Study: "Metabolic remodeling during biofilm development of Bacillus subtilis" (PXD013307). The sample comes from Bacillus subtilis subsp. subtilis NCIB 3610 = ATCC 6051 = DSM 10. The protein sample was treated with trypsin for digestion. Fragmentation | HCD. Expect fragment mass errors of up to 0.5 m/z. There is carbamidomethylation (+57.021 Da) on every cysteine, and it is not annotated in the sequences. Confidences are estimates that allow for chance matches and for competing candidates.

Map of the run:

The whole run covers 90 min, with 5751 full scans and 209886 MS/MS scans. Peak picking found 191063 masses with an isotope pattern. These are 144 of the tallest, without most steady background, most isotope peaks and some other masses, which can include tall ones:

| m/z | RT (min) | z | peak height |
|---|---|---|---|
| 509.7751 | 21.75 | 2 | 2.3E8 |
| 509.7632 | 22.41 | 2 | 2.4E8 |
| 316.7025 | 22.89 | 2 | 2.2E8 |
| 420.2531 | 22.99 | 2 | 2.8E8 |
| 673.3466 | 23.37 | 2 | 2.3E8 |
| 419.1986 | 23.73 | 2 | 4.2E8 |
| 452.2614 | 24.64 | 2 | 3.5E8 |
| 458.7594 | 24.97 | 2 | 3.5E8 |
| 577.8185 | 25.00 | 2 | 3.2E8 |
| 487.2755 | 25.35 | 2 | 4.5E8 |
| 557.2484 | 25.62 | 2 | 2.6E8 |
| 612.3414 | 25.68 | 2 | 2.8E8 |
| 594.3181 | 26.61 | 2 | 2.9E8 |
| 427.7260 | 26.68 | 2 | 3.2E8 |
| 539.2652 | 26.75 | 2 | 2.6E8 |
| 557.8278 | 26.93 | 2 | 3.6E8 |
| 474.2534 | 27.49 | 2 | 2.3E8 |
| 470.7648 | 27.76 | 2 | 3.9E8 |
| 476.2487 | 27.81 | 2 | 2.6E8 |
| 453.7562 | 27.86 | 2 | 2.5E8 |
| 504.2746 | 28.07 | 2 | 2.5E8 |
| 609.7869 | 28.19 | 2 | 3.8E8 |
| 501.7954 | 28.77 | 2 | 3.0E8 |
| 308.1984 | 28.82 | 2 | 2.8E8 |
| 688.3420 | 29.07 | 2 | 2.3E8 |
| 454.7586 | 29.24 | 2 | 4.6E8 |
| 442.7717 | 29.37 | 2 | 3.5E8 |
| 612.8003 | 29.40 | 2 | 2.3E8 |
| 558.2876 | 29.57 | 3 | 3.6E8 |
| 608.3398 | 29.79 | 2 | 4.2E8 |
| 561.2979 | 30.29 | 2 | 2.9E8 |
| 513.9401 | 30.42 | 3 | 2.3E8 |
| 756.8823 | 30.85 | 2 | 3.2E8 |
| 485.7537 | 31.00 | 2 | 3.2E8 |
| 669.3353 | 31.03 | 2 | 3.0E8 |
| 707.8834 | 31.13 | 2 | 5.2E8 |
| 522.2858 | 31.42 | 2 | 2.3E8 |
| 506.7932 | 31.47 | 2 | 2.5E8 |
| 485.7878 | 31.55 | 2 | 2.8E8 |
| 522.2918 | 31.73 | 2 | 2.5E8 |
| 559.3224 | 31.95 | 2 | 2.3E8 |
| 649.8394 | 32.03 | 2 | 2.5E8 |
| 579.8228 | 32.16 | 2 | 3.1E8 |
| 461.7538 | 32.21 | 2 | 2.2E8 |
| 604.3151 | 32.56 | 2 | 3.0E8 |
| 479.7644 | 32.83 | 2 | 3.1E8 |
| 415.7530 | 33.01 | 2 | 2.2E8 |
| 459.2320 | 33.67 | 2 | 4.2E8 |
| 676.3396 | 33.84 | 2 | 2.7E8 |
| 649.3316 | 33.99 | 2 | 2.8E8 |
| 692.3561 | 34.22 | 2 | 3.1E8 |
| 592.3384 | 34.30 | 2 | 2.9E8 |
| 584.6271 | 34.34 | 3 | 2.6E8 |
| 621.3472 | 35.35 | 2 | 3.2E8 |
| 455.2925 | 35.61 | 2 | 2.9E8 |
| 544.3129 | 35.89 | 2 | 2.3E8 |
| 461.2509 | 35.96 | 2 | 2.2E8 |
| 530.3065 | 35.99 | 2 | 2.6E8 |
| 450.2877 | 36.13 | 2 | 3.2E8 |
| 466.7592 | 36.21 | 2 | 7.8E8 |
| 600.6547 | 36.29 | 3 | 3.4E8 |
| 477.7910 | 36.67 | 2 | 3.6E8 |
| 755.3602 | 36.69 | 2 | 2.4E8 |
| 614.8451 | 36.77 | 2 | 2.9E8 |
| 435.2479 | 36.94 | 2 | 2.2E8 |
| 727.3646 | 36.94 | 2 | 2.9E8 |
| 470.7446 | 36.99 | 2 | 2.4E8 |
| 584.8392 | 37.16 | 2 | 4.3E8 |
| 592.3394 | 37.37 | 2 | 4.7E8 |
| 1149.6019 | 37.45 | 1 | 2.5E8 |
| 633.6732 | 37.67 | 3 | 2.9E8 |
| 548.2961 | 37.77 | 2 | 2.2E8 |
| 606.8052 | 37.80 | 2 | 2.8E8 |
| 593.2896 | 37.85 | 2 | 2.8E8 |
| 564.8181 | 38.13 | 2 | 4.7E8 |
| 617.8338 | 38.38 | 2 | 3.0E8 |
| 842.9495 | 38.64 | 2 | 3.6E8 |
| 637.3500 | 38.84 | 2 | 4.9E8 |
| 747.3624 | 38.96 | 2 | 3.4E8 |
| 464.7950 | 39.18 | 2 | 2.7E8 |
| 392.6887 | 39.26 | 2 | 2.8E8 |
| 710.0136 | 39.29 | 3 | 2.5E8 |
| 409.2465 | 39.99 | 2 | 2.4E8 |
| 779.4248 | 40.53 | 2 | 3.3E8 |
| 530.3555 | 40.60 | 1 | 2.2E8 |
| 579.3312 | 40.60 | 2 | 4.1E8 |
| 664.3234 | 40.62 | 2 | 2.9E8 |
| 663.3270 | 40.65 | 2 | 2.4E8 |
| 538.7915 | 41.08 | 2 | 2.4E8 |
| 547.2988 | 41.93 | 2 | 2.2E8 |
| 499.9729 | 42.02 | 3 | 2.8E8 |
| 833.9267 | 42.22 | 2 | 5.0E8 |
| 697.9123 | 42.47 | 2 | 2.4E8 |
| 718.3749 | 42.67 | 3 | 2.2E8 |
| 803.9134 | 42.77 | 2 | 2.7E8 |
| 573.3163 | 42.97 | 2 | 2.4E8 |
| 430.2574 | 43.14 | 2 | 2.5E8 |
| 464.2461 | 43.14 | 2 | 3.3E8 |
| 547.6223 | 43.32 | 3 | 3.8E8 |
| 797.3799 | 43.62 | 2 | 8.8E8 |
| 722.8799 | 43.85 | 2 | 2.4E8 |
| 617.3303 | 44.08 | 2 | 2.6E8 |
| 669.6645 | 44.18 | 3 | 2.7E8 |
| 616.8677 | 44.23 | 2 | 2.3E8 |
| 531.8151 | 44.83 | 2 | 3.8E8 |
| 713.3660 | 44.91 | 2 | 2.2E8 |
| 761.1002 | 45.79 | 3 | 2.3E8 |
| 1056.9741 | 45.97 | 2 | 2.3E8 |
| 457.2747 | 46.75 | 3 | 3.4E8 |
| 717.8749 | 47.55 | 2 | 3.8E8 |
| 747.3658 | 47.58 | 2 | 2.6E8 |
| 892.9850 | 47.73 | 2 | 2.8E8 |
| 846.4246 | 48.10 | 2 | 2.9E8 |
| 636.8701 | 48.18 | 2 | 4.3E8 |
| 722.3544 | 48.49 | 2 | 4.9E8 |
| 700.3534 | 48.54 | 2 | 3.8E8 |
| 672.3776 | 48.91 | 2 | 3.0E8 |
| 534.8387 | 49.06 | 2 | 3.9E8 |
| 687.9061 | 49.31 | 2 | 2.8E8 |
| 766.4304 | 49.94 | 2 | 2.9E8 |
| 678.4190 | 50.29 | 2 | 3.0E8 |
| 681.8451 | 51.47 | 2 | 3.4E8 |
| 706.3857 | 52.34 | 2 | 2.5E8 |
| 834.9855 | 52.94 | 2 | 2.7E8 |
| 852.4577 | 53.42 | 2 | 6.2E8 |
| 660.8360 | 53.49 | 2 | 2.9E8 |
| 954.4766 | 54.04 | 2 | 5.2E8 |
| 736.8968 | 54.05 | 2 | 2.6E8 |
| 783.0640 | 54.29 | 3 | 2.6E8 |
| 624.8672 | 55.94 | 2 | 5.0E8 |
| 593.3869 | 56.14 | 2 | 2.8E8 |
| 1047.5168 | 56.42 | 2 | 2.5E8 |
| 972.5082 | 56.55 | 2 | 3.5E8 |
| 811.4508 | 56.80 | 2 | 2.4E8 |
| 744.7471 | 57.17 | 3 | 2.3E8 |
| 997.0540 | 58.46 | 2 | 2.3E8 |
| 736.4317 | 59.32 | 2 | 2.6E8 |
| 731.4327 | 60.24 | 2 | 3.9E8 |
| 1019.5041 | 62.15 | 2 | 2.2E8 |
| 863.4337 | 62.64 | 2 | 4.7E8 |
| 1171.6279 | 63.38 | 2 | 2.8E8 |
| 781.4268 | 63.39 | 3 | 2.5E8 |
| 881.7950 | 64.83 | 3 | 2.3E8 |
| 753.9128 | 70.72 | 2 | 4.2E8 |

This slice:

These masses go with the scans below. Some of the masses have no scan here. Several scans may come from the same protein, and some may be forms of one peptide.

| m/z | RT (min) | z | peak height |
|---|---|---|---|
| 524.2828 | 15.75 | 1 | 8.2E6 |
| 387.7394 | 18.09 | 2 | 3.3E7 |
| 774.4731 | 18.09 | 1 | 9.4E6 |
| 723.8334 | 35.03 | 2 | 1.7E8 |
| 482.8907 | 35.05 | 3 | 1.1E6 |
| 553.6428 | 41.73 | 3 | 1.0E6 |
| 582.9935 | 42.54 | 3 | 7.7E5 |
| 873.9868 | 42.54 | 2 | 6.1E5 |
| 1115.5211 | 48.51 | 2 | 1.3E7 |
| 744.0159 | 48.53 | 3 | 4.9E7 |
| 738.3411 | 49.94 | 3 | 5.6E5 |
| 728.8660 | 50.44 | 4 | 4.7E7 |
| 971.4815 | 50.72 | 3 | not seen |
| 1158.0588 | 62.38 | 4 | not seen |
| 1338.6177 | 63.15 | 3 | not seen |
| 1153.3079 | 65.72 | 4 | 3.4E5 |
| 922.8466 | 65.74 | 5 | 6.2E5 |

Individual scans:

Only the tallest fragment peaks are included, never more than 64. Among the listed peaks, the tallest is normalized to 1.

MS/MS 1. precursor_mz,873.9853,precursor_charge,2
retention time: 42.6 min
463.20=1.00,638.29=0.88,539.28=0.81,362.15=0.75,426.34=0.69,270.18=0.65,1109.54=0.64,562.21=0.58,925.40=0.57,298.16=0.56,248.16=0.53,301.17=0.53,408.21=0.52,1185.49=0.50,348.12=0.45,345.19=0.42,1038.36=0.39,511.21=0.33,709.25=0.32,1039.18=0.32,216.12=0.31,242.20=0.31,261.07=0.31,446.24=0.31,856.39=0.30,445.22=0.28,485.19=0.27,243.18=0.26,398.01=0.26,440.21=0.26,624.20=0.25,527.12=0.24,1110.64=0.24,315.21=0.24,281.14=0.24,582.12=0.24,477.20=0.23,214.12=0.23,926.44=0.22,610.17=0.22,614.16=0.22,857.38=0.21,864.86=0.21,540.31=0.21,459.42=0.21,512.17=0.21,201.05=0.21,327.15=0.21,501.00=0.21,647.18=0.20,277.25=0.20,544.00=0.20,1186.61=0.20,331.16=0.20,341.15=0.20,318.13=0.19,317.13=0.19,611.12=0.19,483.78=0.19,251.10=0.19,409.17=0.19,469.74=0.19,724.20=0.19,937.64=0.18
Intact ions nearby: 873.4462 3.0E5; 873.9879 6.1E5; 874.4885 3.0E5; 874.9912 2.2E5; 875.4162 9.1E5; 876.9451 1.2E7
Best candidate: K(but)VQLVGDDLFVTNTK
Probability: 75%
Protein: Enolase (eno, P37869), if the peptide is right
Peak labels:
463.20=1.00 = y4,638.29=0.88 = b5,539.28=0.81 = b4,362.15=0.75 = y3,426.34=0.69 = b3,270.18=0.65 = a2,1109.54=0.64 = y10,562.21=0.58 = y5,925.40=0.57 = b8,298.16=0.56 = b2,248.16=0.53 = y2,301.17=0.53 = n/a,408.21=0.52 = b3-18,1185.49=0.50 = b10,348.12=0.45 = n/a,345.19=0.42 = n/a,1038.36=0.39 = b9,511.21=0.33 = n/a,709.25=0.32 = y6,1039.18=0.32 = b9 isotope,216.12=0.31 = n/a,242.20=0.31 = n/a,261.07=0.31 = n/a,446.24=0.31 = n/a,856.39=0.30 = n/a,445.22=0.28 = y4-18,485.19=0.27 = n/a,243.18=0.26 = n/a,398.01=0.26 = a3,440.21=0.26 = n/a,624.20=0.25 = n/a,527.12=0.24 = n/a,1110.64=0.24 = y10 isotope,315.21=0.24 = n/a,281.14=0.24 = b2-17,582.12=0.24 = n/a,477.20=0.23 = n/a,214.12=0.23 = n/a,926.44=0.22 = b8 isotope,610.17=0.22 = n/a,614.16=0.22 = n/a,857.38=0.21 = n/a,864.86=0.21 = parent-18(2+),540.31=0.21 = b4 isotope,459.42=0.21 = n/a,512.17=0.21 = n/a,201.05=0.21 = n/a,327.15=0.21 = n/a,501.00=0.21 = n/a,647.18=0.20 = n/a,277.25=0.20 = n/a,544.00=0.20 = n/a,1186.61=0.20 = b10 isotope,331.16=0.20 = n/a,341.15=0.20 = n/a,318.13=0.19 = n/a,317.13=0.19 = n/a,611.12=0.19 = n/a,483.78=0.19 = n/a,251.10=0.19 = n/a,409.17=0.19 = n/a,469.74=0.19 = n/a,724.20=0.19 = n/a,937.64=0.18 = y8

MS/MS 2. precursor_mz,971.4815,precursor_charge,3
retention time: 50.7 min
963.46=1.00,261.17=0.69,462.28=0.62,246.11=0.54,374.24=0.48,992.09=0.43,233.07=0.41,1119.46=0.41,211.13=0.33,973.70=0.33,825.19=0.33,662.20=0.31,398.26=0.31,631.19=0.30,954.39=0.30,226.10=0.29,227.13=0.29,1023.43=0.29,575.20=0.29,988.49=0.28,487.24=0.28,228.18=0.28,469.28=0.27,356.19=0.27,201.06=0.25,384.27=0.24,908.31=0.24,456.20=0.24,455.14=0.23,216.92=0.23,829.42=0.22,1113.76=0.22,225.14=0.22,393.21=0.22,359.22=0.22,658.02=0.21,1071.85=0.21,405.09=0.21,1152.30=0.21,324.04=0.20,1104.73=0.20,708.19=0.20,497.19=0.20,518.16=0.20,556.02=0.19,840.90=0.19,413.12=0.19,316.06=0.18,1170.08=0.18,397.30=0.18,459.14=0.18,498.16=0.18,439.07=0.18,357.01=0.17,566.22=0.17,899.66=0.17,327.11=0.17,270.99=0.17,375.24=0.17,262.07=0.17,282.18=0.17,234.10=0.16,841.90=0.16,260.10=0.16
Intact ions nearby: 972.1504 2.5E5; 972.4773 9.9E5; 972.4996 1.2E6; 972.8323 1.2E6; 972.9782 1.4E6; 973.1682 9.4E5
Best candidate: YPIISIEDGLDENDWEGHK(but)LLTER
Probability: 90%
Protein: Enolase (eno, P37869)
Peak labels:
963.46=1.00 = y15(2+),261.17=0.69 = b2,462.28=0.62 = n/a,246.11=0.54 = n/a,374.24=0.48 = b3,992.09=0.43 = n/a,233.07=0.41 = a2,1119.46=0.41 = n/a,211.13=0.33 = n/a,973.70=0.33 = b17(2+),825.19=0.33 = n/a,662.20=0.31 = n/a,398.26=0.31 = n/a,631.19=0.30 = y5,954.39=0.30 = n/a,226.10=0.29 = n/a,227.13=0.29 = n/a,1023.43=0.29 = y8,575.20=0.29 = n/a,988.49=0.28 = b9,487.24=0.28 = b4,228.18=0.28 = n/a,469.28=0.27 = b4-18,356.19=0.27 = b3-18,201.06=0.25 = n/a,384.27=0.24 = n/a,908.31=0.24 = n/a,456.20=0.24 = n/a,455.14=0.23 = n/a,216.92=0.23 = n/a,829.42=0.22 = y6,1113.76=0.22 = y18(2+),225.14=0.22 = n/a,393.21=0.22 = n/a,359.22=0.22 = n/a,658.02=0.21 = n/a,1071.85=0.21 = n/a,405.09=0.21 = y3,1152.30=0.21 = n/a,324.04=0.20 = n/a,1104.73=0.20 = n/a,708.19=0.20 = n/a,497.19=0.20 = n/a,518.16=0.20 = y4,556.02=0.19 = n/a,840.90=0.19 = n/a,413.12=0.19 = n/a,316.06=0.18 = n/a,1170.08=0.18 = y19(2+),397.30=0.18 = n/a,459.14=0.18 = n/a,498.16=0.18 = n/a,439.07=0.18 = n/a,357.01=0.17 = n/a,566.22=0.17 = n/a,899.66=0.17 = n/a,327.11=0.17 = n/a,270.99=0.17 = n/a,375.24=0.17 = b3 isotope,262.07=0.17 = n/a,282.18=0.17 = n/a,234.10=0.16 = n/a,841.90=0.16 = n/a,260.10=0.16 = n/a

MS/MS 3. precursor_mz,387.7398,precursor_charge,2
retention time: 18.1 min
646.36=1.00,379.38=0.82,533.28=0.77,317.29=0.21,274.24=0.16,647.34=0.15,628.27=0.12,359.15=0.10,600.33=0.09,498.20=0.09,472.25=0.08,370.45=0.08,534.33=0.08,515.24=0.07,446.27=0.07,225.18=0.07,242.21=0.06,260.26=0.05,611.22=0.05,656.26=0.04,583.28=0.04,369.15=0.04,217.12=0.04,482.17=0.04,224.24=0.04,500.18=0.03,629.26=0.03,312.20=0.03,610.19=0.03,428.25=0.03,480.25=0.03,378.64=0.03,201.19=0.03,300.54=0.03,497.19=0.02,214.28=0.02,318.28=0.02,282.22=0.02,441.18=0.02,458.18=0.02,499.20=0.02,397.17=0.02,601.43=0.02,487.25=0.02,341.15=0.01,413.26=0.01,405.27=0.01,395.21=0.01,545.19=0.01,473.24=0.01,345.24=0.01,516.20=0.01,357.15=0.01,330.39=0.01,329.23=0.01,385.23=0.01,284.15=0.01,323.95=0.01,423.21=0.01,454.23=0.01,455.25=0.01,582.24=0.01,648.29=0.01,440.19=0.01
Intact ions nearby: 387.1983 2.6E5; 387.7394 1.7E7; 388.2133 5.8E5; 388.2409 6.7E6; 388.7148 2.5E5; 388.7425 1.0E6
Best candidate: KLSEGIK
Probability: 99%
Protein: Enolase (eno, P37869)
Peak labels:
646.36=1.00 = y6,379.38=0.82 = n/a,533.28=0.77 = y5,317.29=0.21 = y3,274.24=0.16 = n/a,647.34=0.15 = y6 isotope,628.27=0.12 = b6,359.15=0.10 = n/a,600.33=0.09 = a6,498.20=0.09 = b5-17,472.25=0.08 = n/a,370.45=0.08 = n/a,534.33=0.08 = y5 isotope,515.24=0.07 = n/a,446.27=0.07 = y4,225.18=0.07 = b2-17,242.21=0.06 = n/a,260.26=0.05 = y2,611.22=0.05 = n/a,656.26=0.04 = n/a,583.28=0.04 = n/a,369.15=0.04 = n/a,217.12=0.04 = n/a,482.17=0.04 = n/a,224.24=0.04 = b2-18,500.18=0.03 = n/a,629.26=0.03 = n/a,312.20=0.03 = b3-17,610.19=0.03 = n/a,428.25=0.03 = y4-18,480.25=0.03 = n/a,378.64=0.03 = n/a,201.19=0.03 = n/a,300.54=0.03 = n/a,497.19=0.02 = b5-18,214.28=0.02 = a2,318.28=0.02 = n/a,282.22=0.02 = n/a,441.18=0.02 = n/a,458.18=0.02 = n/a,499.20=0.02 = b5-17 isotope,397.17=0.02 = n/a,601.43=0.02 = n/a,487.25=0.02 = n/a,341.15=0.01 = n/a,413.26=0.01 = n/a,405.27=0.01 = n/a,395.21=0.01 = n/a,545.19=0.01 = n/a,473.24=0.01 = n/a,345.24=0.01 = n/a,516.20=0.01 = n/a,357.15=0.01 = n/a,330.39=0.01 = n/a,329.23=0.01 = n/a,385.23=0.01 = n/a,284.15=0.01 = n/a,323.95=0.01 = n/a,423.21=0.01 = n/a,454.23=0.01 = n/a,455.25=0.01 = n/a,582.24=0.01 = n/a,648.29=0.01 = n/a,440.19=0.01 = n/a

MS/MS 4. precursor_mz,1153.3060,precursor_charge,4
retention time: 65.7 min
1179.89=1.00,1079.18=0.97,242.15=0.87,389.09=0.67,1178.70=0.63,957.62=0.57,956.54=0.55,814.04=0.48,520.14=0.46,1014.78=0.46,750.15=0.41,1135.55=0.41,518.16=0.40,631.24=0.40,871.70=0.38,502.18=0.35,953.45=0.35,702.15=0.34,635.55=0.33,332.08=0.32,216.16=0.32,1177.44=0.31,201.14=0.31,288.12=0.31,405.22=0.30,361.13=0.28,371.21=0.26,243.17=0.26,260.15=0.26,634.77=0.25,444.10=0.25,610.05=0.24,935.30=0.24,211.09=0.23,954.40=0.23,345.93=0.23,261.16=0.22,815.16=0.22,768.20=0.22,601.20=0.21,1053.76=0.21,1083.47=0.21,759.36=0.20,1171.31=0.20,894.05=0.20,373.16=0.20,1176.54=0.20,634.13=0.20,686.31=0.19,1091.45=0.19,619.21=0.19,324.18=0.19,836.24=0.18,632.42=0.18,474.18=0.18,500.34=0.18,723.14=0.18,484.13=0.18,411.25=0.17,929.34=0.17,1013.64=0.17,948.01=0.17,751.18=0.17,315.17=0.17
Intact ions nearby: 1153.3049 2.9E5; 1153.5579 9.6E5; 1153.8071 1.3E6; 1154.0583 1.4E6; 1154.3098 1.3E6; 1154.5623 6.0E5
Against scan 2, this peptide measures about 1697.77 Da heavier. Recurring here: that scan's y3, y4 and y5.
Best candidate: TSAEMVDWYEELVSKYPIISIEDGLDENDWEGHKLLTER
Probability: 98%
Protein: Enolase (eno, P37869)
Peak labels:
1179.89=1.00 = n/a,1079.18=0.97 = n/a,242.15=0.87 = n/a,389.09=0.67 = b4,1178.70=0.63 = y20(2+),957.62=0.57 = n/a,956.54=0.55 = y16(2+),814.04=0.48 = y13(2+),520.14=0.46 = b5,1014.78=0.46 = n/a,750.15=0.41 = n/a,1135.55=0.41 = n/a,518.16=0.40 = y4,631.24=0.40 = y5,871.70=0.38 = n/a,502.18=0.35 = n/a,953.45=0.35 = y8,702.15=0.34 = n/a,635.55=0.33 = n/a,332.08=0.32 = n/a,216.16=0.32 = n/a,1177.44=0.31 = n/a,201.14=0.31 = n/a,288.12=0.31 = n/a,405.22=0.30 = y3,361.13=0.28 = a4,371.21=0.26 = n/a,243.17=0.26 = n/a,260.15=0.26 = n/a,634.77=0.25 = y10(2+),444.10=0.25 = n/a,610.05=0.24 = n/a,935.30=0.24 = n/a,211.09=0.23 = n/a,954.40=0.23 = y8 isotope,345.93=0.23 = n/a,261.16=0.22 = n/a,815.16=0.22 = n/a,768.20=0.22 = n/a,601.20=0.21 = b6-18,1053.76=0.21 = n/a,1083.47=0.21 = b9,759.36=0.20 = y6,1171.31=0.20 = n/a,894.05=0.20 = y23(3+),373.16=0.20 = n/a,1176.54=0.20 = y30(3+),634.13=0.20 = n/a,686.31=0.19 = n/a,1091.45=0.19 = n/a,619.21=0.19 = b6,324.18=0.19 = n/a,836.24=0.18 = n/a,632.42=0.18 = y5 isotope,474.18=0.18 = n/a,500.34=0.18 = n/a,723.14=0.18 = n/a,484.13=0.18 = n/a,411.25=0.17 = n/a,929.34=0.17 = n/a,1013.64=0.17 = n/a,948.01=0.17 = n/a,751.18=0.17 = n/a,315.17=0.17 = n/a

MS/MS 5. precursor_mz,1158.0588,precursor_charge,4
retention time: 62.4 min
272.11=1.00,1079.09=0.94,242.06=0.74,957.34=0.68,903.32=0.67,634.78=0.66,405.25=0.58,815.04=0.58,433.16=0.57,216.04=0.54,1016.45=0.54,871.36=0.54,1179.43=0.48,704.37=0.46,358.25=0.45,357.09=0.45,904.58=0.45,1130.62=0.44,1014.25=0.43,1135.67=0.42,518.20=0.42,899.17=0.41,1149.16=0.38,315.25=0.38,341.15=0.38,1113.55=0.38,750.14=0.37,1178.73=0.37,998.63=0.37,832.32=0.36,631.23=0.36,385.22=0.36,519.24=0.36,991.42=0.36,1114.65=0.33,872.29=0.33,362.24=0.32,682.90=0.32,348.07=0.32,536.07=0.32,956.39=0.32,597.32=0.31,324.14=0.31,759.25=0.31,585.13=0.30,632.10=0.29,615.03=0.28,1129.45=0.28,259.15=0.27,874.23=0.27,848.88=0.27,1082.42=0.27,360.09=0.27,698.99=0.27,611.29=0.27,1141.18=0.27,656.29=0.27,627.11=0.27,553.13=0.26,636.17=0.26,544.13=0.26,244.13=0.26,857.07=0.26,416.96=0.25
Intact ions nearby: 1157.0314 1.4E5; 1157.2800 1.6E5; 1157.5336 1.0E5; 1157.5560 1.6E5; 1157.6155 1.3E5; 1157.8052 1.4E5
Best candidate: TSAEM(ox)VDWYEELVSKYPIISIEDGLDENDWEGHKLLTER at M+3
Probability: 85%
Protein: Enolase (eno, P37869)
Peak labels:
272.11=1.00 = n/a,1079.09=0.94 = n/a,242.06=0.74 = n/a,957.34=0.68 = n/a,903.32=0.67 = n/a,634.78=0.66 = n/a,405.25=0.58 = y3,815.04=0.58 = n/a,433.16=0.57 = n/a,216.04=0.54 = n/a,1016.45=0.54 = n/a,871.36=0.54 = n/a,1179.43=0.48 = b20(2+),704.37=0.46 = n/a,358.25=0.45 = n/a,357.09=0.45 = n/a,904.58=0.45 = n/a,1130.62=0.44 = n/a,1014.25=0.43 = n/a,1135.67=0.42 = n/a,518.20=0.42 = y4,899.17=0.41 = n/a,1149.16=0.38 = n/a,315.25=0.38 = n/a,341.15=0.38 = n/a,1113.55=0.38 = n/a,750.14=0.37 = b7,1178.73=0.37 = y20(2+),998.63=0.37 = n/a,832.32=0.36 = n/a,631.23=0.36 = y5,385.22=0.36 = n/a,519.24=0.36 = n/a,991.42=0.36 = n/a,1114.65=0.33 = n/a,872.29=0.33 = n/a,362.24=0.32 = n/a,682.90=0.32 = n/a,348.07=0.32 = n/a,536.07=0.32 = b5,956.39=0.32 = n/a,597.32=0.31 = n/a,324.14=0.31 = n/a,759.25=0.31 = y6,585.13=0.30 = n/a,632.10=0.29 = n/a,615.03=0.28 = n/a,1129.45=0.28 = n/a,259.15=0.27 = n/a,874.23=0.27 = n/a,848.88=0.27 = n/a,1082.42=0.27 = y9,360.09=0.27 = n/a,698.99=0.27 = n/a,611.29=0.27 = n/a,1141.18=0.27 = n/a,656.29=0.27 = n/a,627.11=0.27 = n/a,553.13=0.26 = n/a,636.17=0.26 = n/a,544.13=0.26 = n/a,244.13=0.26 = n/a,857.07=0.26 = n/a,416.96=0.25 = n/a

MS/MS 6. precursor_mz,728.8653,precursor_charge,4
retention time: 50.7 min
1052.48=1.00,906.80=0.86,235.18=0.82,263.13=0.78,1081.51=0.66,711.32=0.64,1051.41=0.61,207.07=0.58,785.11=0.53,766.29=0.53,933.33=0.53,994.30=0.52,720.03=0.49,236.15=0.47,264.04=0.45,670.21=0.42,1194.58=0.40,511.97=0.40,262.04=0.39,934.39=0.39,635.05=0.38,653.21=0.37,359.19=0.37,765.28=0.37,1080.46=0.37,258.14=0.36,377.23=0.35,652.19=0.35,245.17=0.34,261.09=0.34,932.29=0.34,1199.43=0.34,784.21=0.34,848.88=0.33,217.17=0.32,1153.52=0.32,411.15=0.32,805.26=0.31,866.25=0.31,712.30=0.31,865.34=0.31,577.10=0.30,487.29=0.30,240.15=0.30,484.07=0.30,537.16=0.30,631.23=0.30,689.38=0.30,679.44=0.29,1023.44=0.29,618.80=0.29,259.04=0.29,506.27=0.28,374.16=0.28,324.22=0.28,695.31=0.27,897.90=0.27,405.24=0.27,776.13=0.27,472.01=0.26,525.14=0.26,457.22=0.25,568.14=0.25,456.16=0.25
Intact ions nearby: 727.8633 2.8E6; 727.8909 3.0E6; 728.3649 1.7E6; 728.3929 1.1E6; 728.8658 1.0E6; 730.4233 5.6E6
Same neutral mass as scan 2, in a different charge state and at about the same time. Shared peaks include that scan's b2, b3, b4, y3, y5 and y8.
Best candidate: YPIISIEDGLDENDWEGHK(but)LLTER
Probability: 80%
Protein: Enolase (eno, P37869), if the peptide is right
Peak labels:
1052.48=1.00 = n/a,906.80=0.86 = y14(2+),235.18=0.82 = n/a,263.13=0.78 = n/a,1081.51=0.66 = n/a,711.32=0.64 = n/a,1051.41=0.61 = n/a,207.07=0.58 = n/a,785.11=0.53 = n/a,766.29=0.53 = n/a,933.33=0.53 = n/a,994.30=0.52 = n/a,720.03=0.49 = n/a,236.15=0.47 = n/a,264.04=0.45 = n/a,670.21=0.42 = n/a,1194.58=0.40 = n/a,511.97=0.40 = n/a,262.04=0.39 = n/a,934.39=0.39 = n/a,635.05=0.38 = n/a,653.21=0.37 = n/a,359.19=0.37 = n/a,765.28=0.37 = n/a,1080.46=0.37 = n/a,258.14=0.36 = n/a,377.23=0.35 = n/a,652.19=0.35 = n/a,245.17=0.34 = n/a,261.09=0.34 = b2,932.29=0.34 = n/a,1199.43=0.34 = n/a,784.21=0.34 = y12(2+),848.88=0.33 = y13(2+),217.17=0.32 = n/a,1153.52=0.32 = n/a,411.15=0.32 = n/a,805.26=0.31 = n/a,866.25=0.31 = n/a,712.30=0.31 = n/a,865.34=0.31 = n/a,577.10=0.30 = n/a,487.29=0.30 = b4,240.15=0.30 = n/a,484.07=0.30 = y7(2+),537.16=0.30 = n/a,631.23=0.30 = y5,689.38=0.30 = n/a,679.44=0.29 = n/a,1023.44=0.29 = y8,618.80=0.29 = n/a,259.04=0.29 = n/a,506.27=0.28 = n/a,374.16=0.28 = b3,324.22=0.28 = n/a,695.31=0.27 = n/a,897.90=0.27 = y14-17(2+) or y14-18(2+),405.24=0.27 = y3,776.13=0.27 = n/a,472.01=0.26 = n/a,525.14=0.26 = n/a,457.22=0.25 = n/a,568.14=0.25 = n/a,456.16=0.25 = n/a

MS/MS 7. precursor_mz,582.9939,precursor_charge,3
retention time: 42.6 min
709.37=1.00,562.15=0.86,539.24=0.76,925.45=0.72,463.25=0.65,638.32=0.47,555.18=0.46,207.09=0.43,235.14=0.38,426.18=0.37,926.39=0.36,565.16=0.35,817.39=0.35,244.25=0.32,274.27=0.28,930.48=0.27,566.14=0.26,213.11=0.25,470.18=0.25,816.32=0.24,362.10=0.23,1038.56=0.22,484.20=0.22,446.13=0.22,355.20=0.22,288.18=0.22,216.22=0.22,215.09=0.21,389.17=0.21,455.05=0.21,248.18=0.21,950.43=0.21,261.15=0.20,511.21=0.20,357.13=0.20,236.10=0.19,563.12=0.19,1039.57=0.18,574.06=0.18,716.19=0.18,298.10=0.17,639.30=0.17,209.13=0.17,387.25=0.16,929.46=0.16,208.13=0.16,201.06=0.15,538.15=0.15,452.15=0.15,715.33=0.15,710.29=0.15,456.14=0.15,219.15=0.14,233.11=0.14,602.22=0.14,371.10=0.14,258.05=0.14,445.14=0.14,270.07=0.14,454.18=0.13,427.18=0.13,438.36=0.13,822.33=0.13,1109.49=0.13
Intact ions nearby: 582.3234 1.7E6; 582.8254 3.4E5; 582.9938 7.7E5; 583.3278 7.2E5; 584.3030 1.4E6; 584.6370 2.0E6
Best candidate: K(but)VQLVGDDLFVTNTK
Probability: 85%
Protein: Enolase (eno, P37869)
Peak labels:
709.37=1.00 = y6,562.15=0.86 = y5,539.24=0.76 = b4,925.45=0.72 = b8,463.25=0.65 = y4 or b8(2+),638.32=0.47 = b5,555.18=0.46 = y10(2+),207.09=0.43 = n/a,235.14=0.38 = n/a,426.18=0.37 = b3,926.39=0.36 = b8 isotope,565.16=0.35 = n/a,817.39=0.35 = n/a,244.25=0.32 = n/a,274.27=0.28 = n/a,930.48=0.27 = n/a,566.14=0.26 = n/a,213.11=0.25 = n/a,470.18=0.25 = n/a,816.32=0.24 = n/a,362.10=0.23 = y3,1038.56=0.22 = b9,484.20=0.22 = n/a,446.13=0.22 = y4-17,355.20=0.22 = y6(2+),288.18=0.22 = n/a,216.22=0.22 = n/a,215.09=0.21 = n/a,389.17=0.21 = n/a,455.05=0.21 = n/a,248.18=0.21 = y2,950.43=0.21 = n/a,261.15=0.20 = n/a,511.21=0.20 = n/a,357.13=0.20 = n/a,236.10=0.19 = n/a,563.12=0.19 = y5 isotope,1039.57=0.18 = b9 isotope,574.06=0.18 = n/a,716.19=0.18 = n/a,298.10=0.17 = b2,639.30=0.17 = b5 isotope,209.13=0.17 = n/a,387.25=0.16 = n/a,929.46=0.16 = n/a,208.13=0.16 = n/a,201.06=0.15 = n/a,538.15=0.15 = n/a,452.15=0.15 = n/a,715.33=0.15 = n/a,710.29=0.15 = y6 isotope,456.14=0.15 = n/a,219.15=0.14 = n/a,233.11=0.14 = n/a,602.22=0.14 = n/a,371.10=0.14 = n/a,258.05=0.14 = n/a,445.14=0.14 = y4-18,270.07=0.14 = b4(2+) or a2,454.18=0.13 = b8-18(2+),427.18=0.13 = b3 isotope,438.36=0.13 = n/a,822.33=0.13 = y7,1109.49=0.13 = y10

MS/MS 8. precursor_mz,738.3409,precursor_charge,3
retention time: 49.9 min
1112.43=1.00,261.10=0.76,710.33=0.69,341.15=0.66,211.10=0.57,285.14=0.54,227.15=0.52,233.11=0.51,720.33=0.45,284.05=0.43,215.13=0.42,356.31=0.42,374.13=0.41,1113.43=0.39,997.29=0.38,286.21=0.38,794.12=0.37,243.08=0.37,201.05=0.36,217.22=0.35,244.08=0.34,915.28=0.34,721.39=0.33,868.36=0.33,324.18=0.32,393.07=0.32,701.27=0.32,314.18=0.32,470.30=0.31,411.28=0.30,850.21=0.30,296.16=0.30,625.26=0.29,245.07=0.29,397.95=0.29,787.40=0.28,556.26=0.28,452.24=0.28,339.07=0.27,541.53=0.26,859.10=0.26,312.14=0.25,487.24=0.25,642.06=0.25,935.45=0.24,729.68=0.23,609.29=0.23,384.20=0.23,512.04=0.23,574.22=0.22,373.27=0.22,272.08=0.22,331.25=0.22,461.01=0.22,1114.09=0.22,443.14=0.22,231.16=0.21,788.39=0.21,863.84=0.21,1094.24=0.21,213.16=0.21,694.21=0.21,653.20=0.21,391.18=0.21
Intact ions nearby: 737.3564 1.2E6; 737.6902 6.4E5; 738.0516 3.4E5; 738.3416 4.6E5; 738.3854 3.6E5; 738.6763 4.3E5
Compared with scan 2, this peptide measures about 699.42 Da lighter. Shared peaks include that scan's b2, b3 and b4.
Best candidate: YPIISIEDGLDEN(-nh3)DWEGHK
Probability: 65%
Protein: Enolase (eno, P37869), if the peptide is right
Peak labels:
1112.43=1.00 = y9,261.10=0.76 = b2,710.33=0.69 = n/a,341.15=0.66 = y3,211.10=0.57 = n/a,285.14=0.54 = n/a,227.15=0.52 = n/a,233.11=0.51 = a2,720.33=0.45 = n/a,284.05=0.43 = y2,215.13=0.42 = n/a,356.31=0.42 = n/a,374.13=0.41 = b3,1113.43=0.39 = y9 isotope,997.29=0.38 = y8,286.21=0.38 = n/a,794.12=0.37 = n/a,243.08=0.37 = b2-18,201.05=0.36 = n/a,217.22=0.35 = n/a,244.08=0.34 = n/a,915.28=0.34 = n/a,721.39=0.33 = n/a,868.36=0.33 = y7,324.18=0.32 = n/a,393.07=0.32 = n/a,701.27=0.32 = n/a,314.18=0.32 = n/a,470.30=0.31 = y4,411.28=0.30 = n/a,850.21=0.30 = y7-18,296.16=0.30 = n/a,625.26=0.29 = n/a,245.07=0.29 = n/a,397.95=0.29 = n/a,787.40=0.28 = n/a,556.26=0.28 = b5-18,452.24=0.28 = y4-18,339.07=0.27 = n/a,541.53=0.26 = n/a,859.10=0.26 = n/a,312.14=0.25 = n/a,487.24=0.25 = b4,642.06=0.25 = y11(2+),935.45=0.24 = n/a,729.68=0.23 = n/a,609.29=0.23 = b11(2+),384.20=0.23 = n/a,512.04=0.23 = n/a,574.22=0.22 = b5,373.27=0.22 = n/a,272.08=0.22 = n/a,331.25=0.22 = n/a,461.01=0.22 = n/a,1114.09=0.22 = n/a,443.14=0.22 = n/a,231.16=0.21 = n/a,788.39=0.21 = n/a,863.84=0.21 = y15(2+),1094.24=0.21 = n/a,213.16=0.21 = n/a,694.21=0.21 = n/a,653.20=0.21 = n/a,391.18=0.21 = n/a

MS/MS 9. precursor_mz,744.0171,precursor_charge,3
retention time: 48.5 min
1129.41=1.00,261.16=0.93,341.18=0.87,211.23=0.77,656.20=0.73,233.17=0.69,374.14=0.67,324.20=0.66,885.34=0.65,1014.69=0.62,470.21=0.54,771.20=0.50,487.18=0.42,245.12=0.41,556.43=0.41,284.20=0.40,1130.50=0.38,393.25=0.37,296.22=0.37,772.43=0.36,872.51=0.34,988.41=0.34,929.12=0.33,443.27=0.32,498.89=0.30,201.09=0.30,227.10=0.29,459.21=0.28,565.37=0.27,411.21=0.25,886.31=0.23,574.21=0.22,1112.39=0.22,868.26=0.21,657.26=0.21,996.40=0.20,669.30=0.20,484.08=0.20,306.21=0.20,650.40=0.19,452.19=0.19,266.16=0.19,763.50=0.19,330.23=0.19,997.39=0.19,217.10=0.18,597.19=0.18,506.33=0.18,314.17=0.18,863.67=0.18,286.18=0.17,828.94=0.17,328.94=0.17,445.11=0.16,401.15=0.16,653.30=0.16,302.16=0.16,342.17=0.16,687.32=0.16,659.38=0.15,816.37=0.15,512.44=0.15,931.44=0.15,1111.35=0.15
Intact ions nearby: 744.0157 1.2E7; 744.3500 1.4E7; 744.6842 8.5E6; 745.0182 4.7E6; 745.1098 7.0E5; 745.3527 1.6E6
Compared with scan 2, this peptide measures about 682.39 Da lighter. Recurring here: that scan's b2, b3, b4 and b9. Shifted by that mass, divided by the ion's charge: that scan's y8 to 341.18 (y3 here), y19(2+) to 828.94 (y14(2+) here).
Best candidate: YPIISIEDGLDENDWEGHK
Probability: 90%
Alternatives: PYIISIEDGLDENDWEGHK (10%)
The order of two neighbouring residues is in doubt.
Protein: Enolase (eno, P37869)
Peak labels, taking the likeliest candidate:
1129.41=1.00 = y9,261.16=0.93 = b2,341.18=0.87 = y3,211.23=0.77 = n/a,656.20=0.73 = y5,233.17=0.69 = a2,374.14=0.67 = b3,324.20=0.66 = n/a,885.34=0.65 = y7,1014.69=0.62 = n/a,470.21=0.54 = y4,771.20=0.50 = y6,487.18=0.42 = b4,245.12=0.41 = n/a,556.43=0.41 = n/a,284.20=0.40 = y2,1130.50=0.38 = y9 isotope,393.25=0.37 = n/a,296.22=0.37 = n/a,772.43=0.36 = n/a,872.51=0.34 = y15(2+),988.41=0.34 = b9,929.12=0.33 = y16(2+),443.27=0.32 = y7(2+),498.89=0.30 = n/a,201.09=0.30 = n/a,227.10=0.29 = n/a,459.21=0.28 = a4,565.37=0.27 = y9(2+),411.21=0.25 = n/a,886.31=0.23 = y7 isotope,574.21=0.22 = b5,1112.39=0.22 = n/a,868.26=0.21 = y7-17,657.26=0.21 = y5 isotope,996.40=0.20 = y8-18,669.30=0.20 = b6-18,484.08=0.20 = n/a,306.21=0.20 = n/a,650.40=0.19 = y11(2+),452.19=0.19 = y4-18,266.16=0.19 = y2-18,763.50=0.19 = y13-18(2+),330.23=0.19 = n/a,997.39=0.19 = n/a,217.10=0.18 = n/a,597.19=0.18 = n/a,506.33=0.18 = n/a,314.17=0.18 = n/a,863.67=0.18 = n/a,286.18=0.17 = n/a,828.94=0.17 = y14(2+),328.94=0.17 = n/a,445.11=0.16 = n/a,401.15=0.16 = n/a,653.30=0.16 = n/a,302.16=0.16 = n/a,342.17=0.16 = n/a,687.32=0.16 = b6,659.38=0.15 = a6,816.37=0.15 = b7,512.44=0.15 = n/a,931.44=0.15 = b8,1111.35=0.15 = n/a

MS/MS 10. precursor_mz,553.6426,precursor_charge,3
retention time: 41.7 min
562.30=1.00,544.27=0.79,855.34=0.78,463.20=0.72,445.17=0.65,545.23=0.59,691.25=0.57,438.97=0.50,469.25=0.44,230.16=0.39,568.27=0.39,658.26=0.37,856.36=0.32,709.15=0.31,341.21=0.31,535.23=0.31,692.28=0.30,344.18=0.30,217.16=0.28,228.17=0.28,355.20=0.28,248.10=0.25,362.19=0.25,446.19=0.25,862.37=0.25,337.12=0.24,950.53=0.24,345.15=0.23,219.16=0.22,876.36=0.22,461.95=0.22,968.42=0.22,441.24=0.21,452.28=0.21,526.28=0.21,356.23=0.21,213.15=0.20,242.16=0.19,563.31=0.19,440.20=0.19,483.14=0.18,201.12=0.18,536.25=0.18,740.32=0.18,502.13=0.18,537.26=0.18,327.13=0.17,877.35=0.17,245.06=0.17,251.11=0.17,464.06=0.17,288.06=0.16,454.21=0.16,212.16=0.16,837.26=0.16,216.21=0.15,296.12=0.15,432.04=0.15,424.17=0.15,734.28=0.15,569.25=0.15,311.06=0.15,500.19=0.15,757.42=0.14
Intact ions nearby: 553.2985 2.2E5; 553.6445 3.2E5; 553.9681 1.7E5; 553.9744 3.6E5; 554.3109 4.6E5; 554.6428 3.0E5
Best candidate: unassigned

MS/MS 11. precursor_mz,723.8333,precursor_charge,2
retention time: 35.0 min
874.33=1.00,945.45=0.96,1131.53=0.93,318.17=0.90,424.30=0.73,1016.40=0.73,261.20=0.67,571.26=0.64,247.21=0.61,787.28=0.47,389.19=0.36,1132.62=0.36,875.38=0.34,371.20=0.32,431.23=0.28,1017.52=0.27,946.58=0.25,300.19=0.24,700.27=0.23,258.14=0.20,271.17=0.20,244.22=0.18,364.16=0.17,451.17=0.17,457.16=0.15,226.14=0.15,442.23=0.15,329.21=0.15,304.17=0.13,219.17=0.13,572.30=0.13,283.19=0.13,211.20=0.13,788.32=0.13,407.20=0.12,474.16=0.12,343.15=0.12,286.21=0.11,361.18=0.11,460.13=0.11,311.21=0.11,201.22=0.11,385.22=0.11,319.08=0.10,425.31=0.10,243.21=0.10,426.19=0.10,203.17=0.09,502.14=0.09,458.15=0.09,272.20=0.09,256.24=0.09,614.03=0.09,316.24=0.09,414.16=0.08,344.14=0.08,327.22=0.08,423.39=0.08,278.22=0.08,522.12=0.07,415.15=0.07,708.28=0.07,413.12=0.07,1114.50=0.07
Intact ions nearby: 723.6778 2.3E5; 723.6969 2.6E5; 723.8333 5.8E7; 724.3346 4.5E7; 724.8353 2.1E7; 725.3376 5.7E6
Best candidate: LAMDAASSEFYNK
Probability: 99%
Protein: Enolase (eno, P37869)
Peak labels:
874.33=1.00 = y7,945.45=0.96 = y8,1131.53=0.93 = y10,318.17=0.90 = n/a,424.30=0.73 = y3,1016.40=0.73 = y9,261.20=0.67 = y2,571.26=0.64 = y4,247.21=0.61 = n/a,787.28=0.47 = y6,389.19=0.36 = n/a,1132.62=0.36 = y10 isotope,875.38=0.34 = y7 isotope,371.20=0.32 = n/a,431.23=0.28 = b4,1017.52=0.27 = y9 isotope,946.58=0.25 = y8 isotope,300.19=0.24 = n/a,700.27=0.23 = y5,258.14=0.20 = n/a,271.17=0.20 = n/a,244.22=0.18 = y2-17,364.16=0.17 = n/a,451.17=0.17 = n/a,457.16=0.15 = n/a,226.14=0.15 = n/a,442.23=0.15 = n/a,329.21=0.15 = n/a,304.17=0.13 = n/a,219.17=0.13 = n/a,572.30=0.13 = y4 isotope,283.19=0.13 = n/a,211.20=0.13 = n/a,788.32=0.13 = y6 isotope,407.20=0.12 = y3-17,474.16=0.12 = a5,343.15=0.12 = n/a,286.21=0.11 = n/a,361.18=0.11 = n/a,460.13=0.11 = n/a,311.21=0.11 = n/a,201.22=0.11 = n/a,385.22=0.11 = n/a,319.08=0.10 = n/a,425.31=0.10 = y3 isotope,243.21=0.10 = y2-18,426.19=0.10 = n/a,203.17=0.09 = n/a,502.14=0.09 = b5,458.15=0.09 = n/a,272.20=0.09 = n/a,256.24=0.09 = n/a,614.03=0.09 = n/a,316.24=0.09 = b3,414.16=0.08 = n/a,344.14=0.08 = n/a,327.22=0.08 = n/a,423.39=0.08 = n/a,278.22=0.08 = n/a,522.12=0.07 = n/a,415.15=0.07 = n/a,708.28=0.07 = n/a,413.12=0.07 = b4-18,1114.50=0.07 = y10-17

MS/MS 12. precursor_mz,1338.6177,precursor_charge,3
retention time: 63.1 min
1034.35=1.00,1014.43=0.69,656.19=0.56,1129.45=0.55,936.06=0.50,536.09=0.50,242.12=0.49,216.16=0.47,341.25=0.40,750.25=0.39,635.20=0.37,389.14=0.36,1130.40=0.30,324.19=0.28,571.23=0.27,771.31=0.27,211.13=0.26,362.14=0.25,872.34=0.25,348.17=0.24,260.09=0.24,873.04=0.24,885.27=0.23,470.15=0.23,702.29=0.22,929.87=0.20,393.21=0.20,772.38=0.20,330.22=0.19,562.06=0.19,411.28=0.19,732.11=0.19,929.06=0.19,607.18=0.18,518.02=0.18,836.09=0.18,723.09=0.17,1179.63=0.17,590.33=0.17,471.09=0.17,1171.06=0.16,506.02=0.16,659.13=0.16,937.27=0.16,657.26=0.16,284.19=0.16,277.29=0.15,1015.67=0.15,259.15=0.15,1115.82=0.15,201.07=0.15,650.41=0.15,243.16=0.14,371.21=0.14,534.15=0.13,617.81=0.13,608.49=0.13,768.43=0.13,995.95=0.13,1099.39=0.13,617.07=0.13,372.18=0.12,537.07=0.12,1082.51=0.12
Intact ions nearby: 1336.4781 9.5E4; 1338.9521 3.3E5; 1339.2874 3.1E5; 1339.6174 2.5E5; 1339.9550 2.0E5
Compared with scan 9, this peptide measures about 1783.80 Da heavier. Recurring here: scan 9's y4, y5, y6, y7, y9, y11(2+), y15(2+) and y16(2+).
Best candidate: TSAEM(ox)VDWYEELVSKYPIISIEDGLDENDWEGHK
Probability: 99%
Protein: Enolase (eno, P37869)
Peak labels:
1034.35=1.00 = y18(2+),1014.43=0.69 = y8,656.19=0.56 = y5,1129.45=0.55 = y9,936.06=0.50 = n/a,536.09=0.50 = b5,242.12=0.49 = b3-18,216.16=0.47 = n/a,341.25=0.40 = y3,750.25=0.39 = b7,635.20=0.37 = b6,389.14=0.36 = b4,1130.40=0.30 = y9 isotope,324.19=0.28 = n/a,571.23=0.27 = n/a,771.31=0.27 = y6,211.13=0.26 = n/a,362.14=0.25 = n/a,872.34=0.25 = y15(2+),348.17=0.24 = n/a,260.09=0.24 = b3,873.04=0.24 = n/a,885.27=0.23 = y7,470.15=0.23 = y4,702.29=0.22 = n/a,929.87=0.20 = n/a,393.21=0.20 = n/a,772.38=0.20 = n/a,330.22=0.19 = n/a,562.06=0.19 = n/a,411.28=0.19 = n/a,732.11=0.19 = n/a,929.06=0.19 = y16(2+),607.18=0.18 = a6,518.02=0.18 = n/a,836.09=0.18 = n/a,723.09=0.17 = n/a,1179.63=0.17 = y20(2+) or b20(2+),590.33=0.17 = n/a,471.09=0.17 = n/a,1171.06=0.16 = n/a,506.02=0.16 = n/a,659.13=0.16 = n/a,937.27=0.16 = n/a,657.26=0.16 = y5 isotope,284.19=0.16 = y2,277.29=0.15 = n/a,1015.67=0.15 = n/a,259.15=0.15 = n/a,1115.82=0.15 = n/a,201.07=0.15 = n/a,650.41=0.15 = y11(2+),243.16=0.14 = n/a,371.21=0.14 = n/a,534.15=0.13 = n/a,617.81=0.13 = n/a,608.49=0.13 = n/a,768.43=0.13 = n/a,995.95=0.13 = n/a,1099.39=0.13 = b9,617.07=0.13 = n/a,372.18=0.12 = n/a,537.07=0.12 = b5 isotope,1082.51=0.12 = n/a

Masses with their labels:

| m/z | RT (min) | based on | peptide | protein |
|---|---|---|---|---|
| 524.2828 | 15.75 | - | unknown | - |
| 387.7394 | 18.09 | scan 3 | KLSEGIK | eno |
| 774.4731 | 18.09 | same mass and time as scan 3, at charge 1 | KLSEGIK | eno |
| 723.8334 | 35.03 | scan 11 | LAMDAASSEFYNK | eno |
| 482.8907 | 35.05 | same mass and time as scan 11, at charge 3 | LAMDAASSEFYNK | eno |
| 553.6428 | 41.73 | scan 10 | unknown | - |
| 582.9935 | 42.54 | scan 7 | K(but)VQLVGDDLFVTNTK | eno |
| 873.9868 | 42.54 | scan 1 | K(but)VQLVGDDLFVTNTK (uncertain) | eno, if the peptide is right |
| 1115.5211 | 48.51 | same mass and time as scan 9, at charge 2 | YPIISIEDGLDENDWEGHK | eno |
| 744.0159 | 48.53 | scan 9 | YPIISIEDGLDENDWEGHK | eno |
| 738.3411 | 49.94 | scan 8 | YPIISIEDGLDEN(-nh3)DWEGHK (uncertain) | eno, if the peptide is right |
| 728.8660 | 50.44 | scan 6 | YPIISIEDGLDENDWEGHK(but)LLTER (uncertain) | eno, if the peptide is right |
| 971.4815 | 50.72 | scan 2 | YPIISIEDGLDENDWEGHK(but)LLTER | eno |
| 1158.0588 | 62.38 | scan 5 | TSAEM(ox)VDWYEELVSKYPIISIEDGLDENDWEGHKLLTER at M+3 | eno |
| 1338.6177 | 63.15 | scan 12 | TSAEM(ox)VDWYEELVSKYPIISIEDGLDENDWEGHK | eno |
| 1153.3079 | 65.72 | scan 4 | TSAEMVDWYEELVSKYPIISIEDGLDENDWEGHKLLTER | eno |
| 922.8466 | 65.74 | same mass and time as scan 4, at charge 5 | TSAEMVDWYEELVSKYPIISIEDGLDENDWEGHKLLTER | eno |

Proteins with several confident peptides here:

- Scans 2, 3, 4, 5, 7, 9, 11 and 12: 7 peptides of Enolase (eno, P37869). These scans cover residues 239-251, 266-304 and 308-329 of its 430 residues. Scans 1, 6 and 8 may belong here too.